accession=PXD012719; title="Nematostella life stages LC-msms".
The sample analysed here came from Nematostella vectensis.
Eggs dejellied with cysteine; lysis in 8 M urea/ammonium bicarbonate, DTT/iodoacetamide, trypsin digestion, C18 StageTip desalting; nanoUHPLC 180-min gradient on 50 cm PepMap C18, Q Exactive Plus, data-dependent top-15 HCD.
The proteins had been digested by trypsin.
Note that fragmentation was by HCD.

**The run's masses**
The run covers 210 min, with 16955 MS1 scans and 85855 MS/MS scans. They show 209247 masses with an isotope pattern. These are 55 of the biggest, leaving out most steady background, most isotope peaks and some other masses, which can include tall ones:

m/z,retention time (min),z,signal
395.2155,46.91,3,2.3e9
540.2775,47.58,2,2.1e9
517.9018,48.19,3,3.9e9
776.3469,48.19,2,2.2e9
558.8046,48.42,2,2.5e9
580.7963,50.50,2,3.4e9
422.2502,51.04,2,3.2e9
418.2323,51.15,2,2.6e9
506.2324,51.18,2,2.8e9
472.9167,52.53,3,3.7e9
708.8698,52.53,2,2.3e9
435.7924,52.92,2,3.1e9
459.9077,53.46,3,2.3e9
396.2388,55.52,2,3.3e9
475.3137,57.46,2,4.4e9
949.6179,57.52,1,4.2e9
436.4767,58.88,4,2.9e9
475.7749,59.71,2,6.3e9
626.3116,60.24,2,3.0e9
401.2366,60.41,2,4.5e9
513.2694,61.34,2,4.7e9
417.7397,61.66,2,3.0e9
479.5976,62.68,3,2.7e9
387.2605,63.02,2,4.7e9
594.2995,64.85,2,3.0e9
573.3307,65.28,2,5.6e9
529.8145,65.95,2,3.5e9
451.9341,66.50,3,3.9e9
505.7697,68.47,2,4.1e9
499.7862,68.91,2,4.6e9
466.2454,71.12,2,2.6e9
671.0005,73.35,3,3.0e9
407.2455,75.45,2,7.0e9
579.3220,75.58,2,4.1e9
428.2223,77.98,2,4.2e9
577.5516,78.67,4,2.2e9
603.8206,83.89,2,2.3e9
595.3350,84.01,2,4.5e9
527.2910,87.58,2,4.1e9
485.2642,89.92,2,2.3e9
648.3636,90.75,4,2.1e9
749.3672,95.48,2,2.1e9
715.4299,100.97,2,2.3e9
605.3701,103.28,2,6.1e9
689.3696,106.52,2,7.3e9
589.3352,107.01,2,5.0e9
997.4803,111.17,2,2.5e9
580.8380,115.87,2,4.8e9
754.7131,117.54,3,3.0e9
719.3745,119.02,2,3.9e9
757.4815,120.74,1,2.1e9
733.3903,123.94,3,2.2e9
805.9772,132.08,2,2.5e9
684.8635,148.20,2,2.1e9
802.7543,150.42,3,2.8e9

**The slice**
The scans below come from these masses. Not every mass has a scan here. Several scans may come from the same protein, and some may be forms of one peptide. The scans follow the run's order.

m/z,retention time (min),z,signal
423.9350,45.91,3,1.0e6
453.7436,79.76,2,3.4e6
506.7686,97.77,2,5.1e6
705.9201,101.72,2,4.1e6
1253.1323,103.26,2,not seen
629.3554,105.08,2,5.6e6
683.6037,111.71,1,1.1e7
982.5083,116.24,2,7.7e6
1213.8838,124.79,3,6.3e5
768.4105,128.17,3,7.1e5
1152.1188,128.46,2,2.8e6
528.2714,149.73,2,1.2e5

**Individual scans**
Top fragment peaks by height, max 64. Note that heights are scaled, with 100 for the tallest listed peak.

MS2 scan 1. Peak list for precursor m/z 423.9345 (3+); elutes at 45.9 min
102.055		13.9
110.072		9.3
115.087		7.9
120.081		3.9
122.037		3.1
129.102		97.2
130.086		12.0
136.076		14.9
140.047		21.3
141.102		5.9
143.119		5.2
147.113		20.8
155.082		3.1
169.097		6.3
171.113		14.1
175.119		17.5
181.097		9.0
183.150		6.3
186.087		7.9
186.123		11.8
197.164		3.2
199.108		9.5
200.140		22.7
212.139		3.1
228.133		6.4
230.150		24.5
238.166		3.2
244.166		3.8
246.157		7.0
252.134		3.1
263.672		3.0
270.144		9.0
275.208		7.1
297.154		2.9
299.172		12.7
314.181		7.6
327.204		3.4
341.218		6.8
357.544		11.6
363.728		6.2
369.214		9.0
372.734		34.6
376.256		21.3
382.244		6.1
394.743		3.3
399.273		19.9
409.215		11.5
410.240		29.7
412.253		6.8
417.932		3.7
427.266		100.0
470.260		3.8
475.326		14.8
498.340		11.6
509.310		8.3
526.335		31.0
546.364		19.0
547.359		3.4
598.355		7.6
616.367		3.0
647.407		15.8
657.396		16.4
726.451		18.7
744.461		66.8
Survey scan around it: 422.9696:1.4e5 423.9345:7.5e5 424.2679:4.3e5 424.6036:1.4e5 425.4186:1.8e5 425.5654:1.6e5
Assigned peaks: y1-H2O (129.102) | y1-NH3 (130.086) | int. AV-CO (143.119) | y1 (147.113) | int. AV (171.113) | int. PT-H2O (181.097) | int. AN (186.087) | int. PT (199.108) | b2 (200.140) | int. TK-H2O (212.139) | int. NI (228.133) | int. TK (230.150) | y4++ (238.166) | int. PTA-H2O (252.134) | b5++ (263.672) | int. PTA (270.144) | y2 (275.208) | b3-NH3 (297.154) | int. ANI (299.172) | b3 (314.181) | int. NIV (327.204) | y7-H2O++ (363.728) | int. VPTA (369.214) | y7++ (372.734) | y3 (376.256) | a4 (399.273) | b4-NH3 (410.240) | prec-H2O+++ (417.932) | b4 (427.266) | int. PTAVT (470.260) | y4 (475.326) | a5 (498.340) | b5-NH3 (509.310) | b5 (526.335) | y5 (546.364) | int. PTAVTK (598.355) | y6 (647.407) | y7-H2O (726.451) | y7 (744.461)
ID: KANIVPTAVTKK
Est. probability: 99%
Alternative assignments: -

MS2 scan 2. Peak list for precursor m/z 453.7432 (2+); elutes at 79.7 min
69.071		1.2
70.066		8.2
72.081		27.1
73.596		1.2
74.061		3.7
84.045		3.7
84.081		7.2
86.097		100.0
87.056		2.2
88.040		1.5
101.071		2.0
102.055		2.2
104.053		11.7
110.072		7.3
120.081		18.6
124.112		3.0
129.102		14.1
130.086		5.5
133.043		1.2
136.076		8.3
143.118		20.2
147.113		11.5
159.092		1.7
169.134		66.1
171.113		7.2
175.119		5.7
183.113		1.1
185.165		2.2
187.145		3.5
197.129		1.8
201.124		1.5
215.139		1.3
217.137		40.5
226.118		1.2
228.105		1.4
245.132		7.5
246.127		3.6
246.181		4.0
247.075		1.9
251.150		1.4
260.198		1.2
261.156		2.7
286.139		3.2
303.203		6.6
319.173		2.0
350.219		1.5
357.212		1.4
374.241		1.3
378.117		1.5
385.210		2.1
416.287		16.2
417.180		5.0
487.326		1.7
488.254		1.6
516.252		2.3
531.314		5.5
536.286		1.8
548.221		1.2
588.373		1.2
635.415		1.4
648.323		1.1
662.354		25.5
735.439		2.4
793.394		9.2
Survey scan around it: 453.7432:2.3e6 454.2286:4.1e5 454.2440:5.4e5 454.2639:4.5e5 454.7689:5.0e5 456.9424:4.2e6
Assigned peaks: imm V (72.081) | imm K-NH3 (84.081) | imm L/I (86.097) | imm D (88.040) | imm M (104.053) | y1-H2O (129.102) | y1-NH3 (130.086) | int. LG-CO (143.118) | y1 (147.113) | int. LG (171.113) | a2 (217.137) | b2 (245.132) | y2 (246.181) | int. MD (247.075) | int. DLG (286.139) | y3 (303.203) | int. MMD (378.117) | int. DLGV (385.210) | y4 (416.287) | int. MDLG (417.180) | y5 (531.314) | y6 (662.354) | y7 (793.394)
ID: LMMDLGVK
Est. probability: 99%
Alternative assignments: -

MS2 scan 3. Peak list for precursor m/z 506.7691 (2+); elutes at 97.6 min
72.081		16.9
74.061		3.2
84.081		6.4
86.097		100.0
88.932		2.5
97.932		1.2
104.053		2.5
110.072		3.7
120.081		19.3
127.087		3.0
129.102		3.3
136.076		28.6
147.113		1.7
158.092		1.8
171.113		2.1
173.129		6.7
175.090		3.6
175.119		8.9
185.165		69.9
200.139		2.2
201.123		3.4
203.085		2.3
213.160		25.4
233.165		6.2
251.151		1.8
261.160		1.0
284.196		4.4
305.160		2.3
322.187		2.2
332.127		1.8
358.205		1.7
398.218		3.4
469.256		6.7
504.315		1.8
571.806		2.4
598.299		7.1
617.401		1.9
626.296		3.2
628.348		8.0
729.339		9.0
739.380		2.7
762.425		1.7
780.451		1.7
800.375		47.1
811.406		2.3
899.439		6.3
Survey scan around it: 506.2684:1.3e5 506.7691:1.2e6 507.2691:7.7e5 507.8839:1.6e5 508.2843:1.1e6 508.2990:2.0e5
Assigned peaks: imm V (72.081) | imm L/I (86.097) | imm M (104.053) | imm F (120.081) | y1-NH3 (158.092) | int. VA (171.113) | int. AM-CO (175.090) | y1 (175.119) | a2 (185.165) | int. AM (203.085) | b2 (213.160) | b3 (284.196) | y2-NH3 (305.160) | y2 (322.187) | int. AME (332.127) | y3 (469.256) | y4 (598.299) | y5 (729.339) | y6 (800.375) | y7 (899.439)
ID: IVAMEFFR
Est. probability: 99%
Alternative assignments: -

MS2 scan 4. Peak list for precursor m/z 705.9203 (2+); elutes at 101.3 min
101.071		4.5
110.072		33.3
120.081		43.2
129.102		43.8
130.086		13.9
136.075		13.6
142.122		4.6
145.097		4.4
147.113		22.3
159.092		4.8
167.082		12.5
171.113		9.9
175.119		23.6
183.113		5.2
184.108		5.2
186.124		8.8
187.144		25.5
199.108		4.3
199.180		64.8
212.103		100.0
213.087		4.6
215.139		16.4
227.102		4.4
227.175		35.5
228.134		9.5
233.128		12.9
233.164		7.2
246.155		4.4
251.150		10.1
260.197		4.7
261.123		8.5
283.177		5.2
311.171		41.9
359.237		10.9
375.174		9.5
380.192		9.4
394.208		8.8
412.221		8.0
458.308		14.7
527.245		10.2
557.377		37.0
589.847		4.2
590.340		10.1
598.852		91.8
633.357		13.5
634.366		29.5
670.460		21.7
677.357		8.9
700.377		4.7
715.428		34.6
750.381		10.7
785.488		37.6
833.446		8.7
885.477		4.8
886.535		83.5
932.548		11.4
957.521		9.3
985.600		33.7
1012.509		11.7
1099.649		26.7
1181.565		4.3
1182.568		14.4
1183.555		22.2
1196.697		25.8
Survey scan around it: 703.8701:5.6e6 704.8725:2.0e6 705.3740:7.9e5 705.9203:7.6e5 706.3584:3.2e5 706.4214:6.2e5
Assigned peaks: y1 (175.119) | a2 (187.144) | b2 (215.139) | y2 (246.155) | int. PNV (311.171) | y3 (359.237) | int. TPNV (412.221) | y4 (458.308) | int. PNVTD (527.245) | y5 (557.377) | y11-H2O++ (589.847) | y11-NH3++ (590.340) | y11++ (598.852) | y6 (670.460) | y7 (785.488) | y8 (886.535) | y9 (985.600) | y10 (1099.649) | y11 (1196.697)
ID: LTPNVTDIVVIAR
Est. probability: 99%
Alternative assignments: -

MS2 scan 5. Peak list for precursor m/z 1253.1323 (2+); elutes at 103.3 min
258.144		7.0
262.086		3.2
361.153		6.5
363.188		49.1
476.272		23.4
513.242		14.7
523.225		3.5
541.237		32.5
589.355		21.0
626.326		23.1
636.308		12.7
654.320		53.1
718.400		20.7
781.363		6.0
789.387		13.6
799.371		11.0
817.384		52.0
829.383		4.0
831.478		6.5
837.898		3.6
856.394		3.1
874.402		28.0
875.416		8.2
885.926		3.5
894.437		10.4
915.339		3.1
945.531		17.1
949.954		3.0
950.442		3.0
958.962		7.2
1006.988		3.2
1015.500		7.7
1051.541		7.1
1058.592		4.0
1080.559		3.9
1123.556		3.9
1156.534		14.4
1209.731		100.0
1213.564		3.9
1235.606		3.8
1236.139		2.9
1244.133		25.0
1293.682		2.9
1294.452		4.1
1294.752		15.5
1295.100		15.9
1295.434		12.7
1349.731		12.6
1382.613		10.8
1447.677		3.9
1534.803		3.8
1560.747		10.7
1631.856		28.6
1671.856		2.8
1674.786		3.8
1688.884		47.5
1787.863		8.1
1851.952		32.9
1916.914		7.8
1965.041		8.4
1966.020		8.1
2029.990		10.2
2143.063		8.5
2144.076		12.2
Assigned peaks: y2-H2O (258.144) | y3 (363.188) | y4 (476.272) | a6 (513.242) | b6-H2O (523.225) | b6 (541.237) | y5 (589.355) | a7 (626.326) | b7-H2O (636.308) | b7 (654.320) | y6 (718.400) | a8 (789.387) | b8-H2O (799.371) | b8 (817.384) | b17-NH3++ (829.383) | y7 (831.478) | b17++ (837.898) | b9-H2O (856.394) | b9 (874.402) | b18-NH3++ (885.926) | b18++ (894.437) | y8 (945.531) | b19-H2O++ (949.954) | b19-NH3++ (950.442) | b19++ (958.962) | b20-NH3++ (1006.988) | b20++ (1015.500) | y19++ (1051.541) | y9 (1058.592) | b12 (1156.534) | b13 (1213.564) | prec-H2O++ (1244.133) | y12 (1349.731) | b15 (1447.677) | y14 (1534.803) | b16 (1560.747) | y15 (1631.856) | y16-NH3 (1671.856) | b17 (1674.786) | y16 (1688.884) | b18 (1787.863) | y17 (1851.952) | b19 (1916.914) | y18 (1965.041) | b20 (2029.990) | b21 (2143.063) | b21 iso1 (2144.076)
ID: GTTSGHLYGPGQGSFLNIELISEK
Est. probability: 99%
Alternative assignments: -

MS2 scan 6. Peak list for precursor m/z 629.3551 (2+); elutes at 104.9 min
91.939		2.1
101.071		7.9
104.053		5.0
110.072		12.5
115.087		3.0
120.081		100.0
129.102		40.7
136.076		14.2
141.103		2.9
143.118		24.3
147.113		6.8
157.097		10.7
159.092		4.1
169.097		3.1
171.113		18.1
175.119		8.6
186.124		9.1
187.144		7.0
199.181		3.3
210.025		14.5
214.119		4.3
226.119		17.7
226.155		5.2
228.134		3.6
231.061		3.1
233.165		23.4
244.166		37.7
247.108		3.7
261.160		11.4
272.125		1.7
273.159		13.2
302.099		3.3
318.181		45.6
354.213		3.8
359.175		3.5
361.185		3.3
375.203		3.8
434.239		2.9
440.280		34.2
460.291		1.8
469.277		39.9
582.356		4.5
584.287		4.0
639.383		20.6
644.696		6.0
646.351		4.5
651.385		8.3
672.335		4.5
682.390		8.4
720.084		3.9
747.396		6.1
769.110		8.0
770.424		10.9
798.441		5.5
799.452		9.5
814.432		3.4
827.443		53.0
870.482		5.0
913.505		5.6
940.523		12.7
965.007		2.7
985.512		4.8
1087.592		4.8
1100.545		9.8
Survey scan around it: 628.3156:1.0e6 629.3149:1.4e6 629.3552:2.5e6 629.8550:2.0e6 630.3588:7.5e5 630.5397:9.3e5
Assigned peaks: imm Q (101.071) | imm M (104.053) | imm F (120.081) | y1-H2O (129.102) | a2 (143.118) | y1 (147.113) | b2 (171.113) | int. PQ (226.119) | y2-H2O (226.155) | int. IF-CO (233.165) | y2 (244.166) | int. IF (261.160) | b3 (318.181) | y3-H2O (354.213) | int. LGMG (359.175) | y4 (469.277) | y5 (582.356) | y6 (639.383) | y7 (770.424) | y8 (827.443) | y9 (940.523) | y10 (1087.592)
ID: GIFLGMGLPQPK
Est. probability: 99%
Alternative assignments: -

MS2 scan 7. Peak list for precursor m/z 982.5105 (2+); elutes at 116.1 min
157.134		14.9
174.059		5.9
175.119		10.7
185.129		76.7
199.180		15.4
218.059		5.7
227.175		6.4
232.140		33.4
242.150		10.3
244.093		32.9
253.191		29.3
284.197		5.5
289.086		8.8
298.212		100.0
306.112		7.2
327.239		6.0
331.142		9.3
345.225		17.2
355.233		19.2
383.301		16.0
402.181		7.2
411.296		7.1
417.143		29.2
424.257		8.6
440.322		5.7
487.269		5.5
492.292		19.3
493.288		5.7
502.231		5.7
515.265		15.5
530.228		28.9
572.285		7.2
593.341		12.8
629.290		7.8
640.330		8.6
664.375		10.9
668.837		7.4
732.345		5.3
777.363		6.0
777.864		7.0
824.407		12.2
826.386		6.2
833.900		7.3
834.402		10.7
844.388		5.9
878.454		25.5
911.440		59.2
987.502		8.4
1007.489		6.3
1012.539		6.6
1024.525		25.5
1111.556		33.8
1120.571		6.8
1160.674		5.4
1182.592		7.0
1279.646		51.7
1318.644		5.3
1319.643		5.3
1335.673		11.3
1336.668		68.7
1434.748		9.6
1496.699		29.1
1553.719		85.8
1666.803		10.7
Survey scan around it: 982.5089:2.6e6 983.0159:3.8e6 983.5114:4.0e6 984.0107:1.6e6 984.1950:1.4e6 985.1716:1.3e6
Assigned peaks: a2 (157.134) | y1 (175.119) | b2 (185.129) | int. LI-CO (199.180) | int. GC(+57.02) (218.059) | int. LI (227.175) | y2 (232.140) | int. LIG (284.197) | b3 (298.212) | int. IGC(+57.02) (331.142) | y3 (345.225) | int. ALIG (355.233) | a4 (383.301) | b4 (411.296) | y4 (492.292) | y5 (593.341) | y12++ (640.330) | y6 (664.375) | y13++ (668.837) | y15++ (777.363) | y15++ iso1 (777.864) | y7 (824.407) | y16++ (833.900) | y16++ iso1 (834.402) | y8 (911.440) | y9-NH3 (1007.489) | y9 (1024.525) | y10 (1111.556) | y11 (1182.592) | y12 (1279.646) | y13-NH3 (1319.643) | y13 (1336.668) | y14 (1496.699) | y15 (1553.719) | y16 (1666.803)
ID: IALIGC(+57.02)GPASISC(+57.02)ATFLGR
Est. probability: 99%
Alternative assignments: -

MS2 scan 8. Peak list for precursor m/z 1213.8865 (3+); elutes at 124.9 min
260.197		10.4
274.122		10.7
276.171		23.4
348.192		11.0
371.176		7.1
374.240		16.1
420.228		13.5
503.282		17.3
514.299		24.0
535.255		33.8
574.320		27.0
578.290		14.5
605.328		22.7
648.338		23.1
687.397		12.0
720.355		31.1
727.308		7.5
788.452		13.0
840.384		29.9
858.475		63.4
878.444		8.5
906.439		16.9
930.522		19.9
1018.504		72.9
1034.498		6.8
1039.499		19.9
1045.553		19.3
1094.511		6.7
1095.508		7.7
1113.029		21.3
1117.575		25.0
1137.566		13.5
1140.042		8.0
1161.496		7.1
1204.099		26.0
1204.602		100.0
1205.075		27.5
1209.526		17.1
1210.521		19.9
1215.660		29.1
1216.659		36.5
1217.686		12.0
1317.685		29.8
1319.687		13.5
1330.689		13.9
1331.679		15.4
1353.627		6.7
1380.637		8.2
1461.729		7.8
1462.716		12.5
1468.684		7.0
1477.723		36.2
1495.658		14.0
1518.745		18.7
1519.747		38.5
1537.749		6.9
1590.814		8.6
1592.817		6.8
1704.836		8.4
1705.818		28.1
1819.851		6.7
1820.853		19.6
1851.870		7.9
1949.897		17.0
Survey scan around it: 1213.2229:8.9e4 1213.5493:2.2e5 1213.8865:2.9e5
Assigned peaks: y2 (260.197) | int. C(+57.02)PI (371.176) | y3 (420.228) | y4 (535.255) | int. PETHL (578.290) | y5 (648.338) | b6 (727.308) | b7 (840.384) | y7 (858.475) | y8 (1018.504) | y9 (1117.575) | b10 (1137.566) | y10 (1204.602) | y11 (1317.685) | b12 (1353.627) | b13 (1468.684) | y12 (1477.723) | b26++ (1495.658) | y13 (1590.814) | y15 (1851.870)
ID: FDPETHLPTVTDDC(+57.02)TGC(+57.02)TLC(+57.02)LSVC(+57.02)PIIDC(+57.02)IK via the M+2 peak
Est. probability: 99%
Alternative assignments: -

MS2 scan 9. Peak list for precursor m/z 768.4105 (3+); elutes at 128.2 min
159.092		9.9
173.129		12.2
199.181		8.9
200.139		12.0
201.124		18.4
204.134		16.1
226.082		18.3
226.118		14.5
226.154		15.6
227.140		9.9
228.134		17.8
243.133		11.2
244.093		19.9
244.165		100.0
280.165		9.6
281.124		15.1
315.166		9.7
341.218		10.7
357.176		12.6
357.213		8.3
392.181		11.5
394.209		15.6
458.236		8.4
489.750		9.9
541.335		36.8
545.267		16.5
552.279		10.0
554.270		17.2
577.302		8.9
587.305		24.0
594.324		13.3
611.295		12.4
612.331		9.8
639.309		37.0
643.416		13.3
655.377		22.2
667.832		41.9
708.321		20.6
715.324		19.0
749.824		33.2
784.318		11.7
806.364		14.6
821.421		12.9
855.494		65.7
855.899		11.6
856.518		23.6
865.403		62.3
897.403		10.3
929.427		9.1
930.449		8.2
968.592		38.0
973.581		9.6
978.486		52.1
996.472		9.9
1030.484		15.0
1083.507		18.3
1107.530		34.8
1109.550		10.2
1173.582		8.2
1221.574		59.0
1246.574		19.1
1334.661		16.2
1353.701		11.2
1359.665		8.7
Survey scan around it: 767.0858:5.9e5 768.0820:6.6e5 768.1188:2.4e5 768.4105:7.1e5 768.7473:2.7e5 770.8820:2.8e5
Assigned peaks: a2 (200.139) | y2-H2O (226.154) | y2-NH3 (227.140) | b2 (228.134) | y2 (244.165) | b3 (315.166) | int. NLL (341.218) | int. IEN (357.176) | y5 (541.335) | y6 (655.377) | y8 (855.494)
ID: (+43.01)-ALSTHSPEIENLLSLNPSIPK
Est. probability: 40%
Alternative assignments: -

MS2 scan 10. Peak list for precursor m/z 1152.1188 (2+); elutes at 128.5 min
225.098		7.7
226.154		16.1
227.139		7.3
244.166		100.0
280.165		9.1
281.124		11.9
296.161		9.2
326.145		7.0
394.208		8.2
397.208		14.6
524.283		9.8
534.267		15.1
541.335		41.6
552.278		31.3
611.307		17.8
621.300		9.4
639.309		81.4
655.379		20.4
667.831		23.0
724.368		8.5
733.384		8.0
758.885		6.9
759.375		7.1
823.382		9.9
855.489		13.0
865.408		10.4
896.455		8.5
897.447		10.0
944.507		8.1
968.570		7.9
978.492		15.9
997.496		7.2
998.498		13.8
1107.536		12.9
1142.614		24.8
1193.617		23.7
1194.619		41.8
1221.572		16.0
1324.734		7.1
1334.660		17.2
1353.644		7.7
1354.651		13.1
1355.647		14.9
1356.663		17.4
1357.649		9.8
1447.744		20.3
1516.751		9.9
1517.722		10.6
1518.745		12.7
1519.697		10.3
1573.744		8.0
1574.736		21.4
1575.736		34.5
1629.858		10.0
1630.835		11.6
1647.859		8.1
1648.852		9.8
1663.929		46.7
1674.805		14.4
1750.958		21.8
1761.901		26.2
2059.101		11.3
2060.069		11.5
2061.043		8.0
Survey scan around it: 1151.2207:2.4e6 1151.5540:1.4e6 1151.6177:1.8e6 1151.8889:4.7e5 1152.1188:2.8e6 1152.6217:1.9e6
Assigned peaks: y2-H2O (226.154) | y2-NH3 (227.139) | y2 (244.166) | int. STH (326.145) | y5 (541.335) | y6 (655.379) | b14-H2O++ (759.375) | y8 (855.489) | y17++ (944.507) | y9 (968.570) | y12 (1324.734) | b14-NH3 (1518.745) | b15-H2O (1630.835) | b15 (1648.852) | y15 (1663.929) | y16 (1750.958) | b19 (2060.069)
ID: (+43.01)-ALSTHSPEIENLLSLNPSIPK
Est. probability: 30%
Alternative assignments: -

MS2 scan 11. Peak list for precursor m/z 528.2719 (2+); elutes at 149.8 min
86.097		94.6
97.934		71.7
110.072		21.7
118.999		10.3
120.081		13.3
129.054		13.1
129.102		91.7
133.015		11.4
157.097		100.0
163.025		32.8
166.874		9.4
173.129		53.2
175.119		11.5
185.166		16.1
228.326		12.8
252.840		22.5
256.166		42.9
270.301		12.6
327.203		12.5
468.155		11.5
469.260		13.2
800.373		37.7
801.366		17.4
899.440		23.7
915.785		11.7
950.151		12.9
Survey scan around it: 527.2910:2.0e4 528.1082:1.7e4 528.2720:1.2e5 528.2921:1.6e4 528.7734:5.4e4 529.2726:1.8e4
Compared with scan 3, the neutral mass is about 43.01 Da heavier. Recurring here: scan 3's y1, y3, y6 and y7. Moved by the same mass: that scan's b2 to 256.166, b3 to 327.203.
Assigned peaks: imm L/I (86.097) | imm F (120.081) | a1 (129.102) | b1 (157.097) | y1 (175.119) | b2 (256.166) | b3 (327.203) | y3 (469.260) | y6 (800.373) | y7 (899.440)
ID: (+43.01)-IVAMEFFR
Est. probability: 90%
Alternative assignments: -

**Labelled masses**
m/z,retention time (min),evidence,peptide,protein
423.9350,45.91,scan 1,KANIVPTAVTKK,Dihydropyrimidine dehydrogenase [NADP(+)] (A7SJG5)
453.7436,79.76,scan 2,LMMDLGVK,Dihydropyrimidine dehydrogenase [NADP(+)] (A7SJG5)
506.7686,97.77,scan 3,IVAMEFFR,Dihydropyrimidine dehydrogenase [NADP(+)] (A7SJG5)
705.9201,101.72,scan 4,LTPNVTDIVVIAR,Dihydropyrimidine dehydrogenase [NADP(+)] (A7SJG5)
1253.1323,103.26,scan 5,GTTSGHLYGPGQGSFLNIELISEK,Dihydropyrimidine dehydrogenase [NADP(+)] (A7SJG5)
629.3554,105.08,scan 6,GIFLGMGLPQPK,Dihydropyrimidine dehydrogenase [NADP(+)] (A7SJG5)
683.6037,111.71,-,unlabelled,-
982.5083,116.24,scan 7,IALIGC(+57.02)GPASISC(+57.02)ATFLGR,Dihydropyrimidine dehydrogenase [NADP(+)] (A7SJG5)
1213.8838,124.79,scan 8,FDPETHLPTVTDDC(+57.02)TGC(+57.02)TLC(+57.02)LSVC(+57.02)PIIDC(+57.02)IK via the M+2 peak,Dihydropyrimidine dehydrogenase [NADP(+)] (A7SJG5)
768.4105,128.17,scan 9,(+43.01)-ALSTHSPEIENLLSLNPSIPK (only a guess),"Dihydropyrimidine dehydrogenase [NADP(+)] (A7SJG5), if the peptide is right"
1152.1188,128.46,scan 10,(+43.01)-ALSTHSPEIENLLSLNPSIPK (only a guess),"Dihydropyrimidine dehydrogenase [NADP(+)] (A7SJG5), if the peptide is right"
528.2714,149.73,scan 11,(+43.01)-IVAMEFFR,Dihydropyrimidine dehydrogenase [NADP(+)] (A7SJG5)

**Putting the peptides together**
- Scans 1, 2, 3, 4, 5, 6, 7, 8 and 11: 8 peptides of Dihydropyrimidine dehydrogenase [NADP(+)] (NEMVEDRAFT_v1g190441, A7SJG5). These scans cover residues 23-34, 189-207, 246-253, 278-289, 403-410, 593-616, 710-722 and 974-1004 of its 1081 residues. Scans 9 and 10 may belong here too.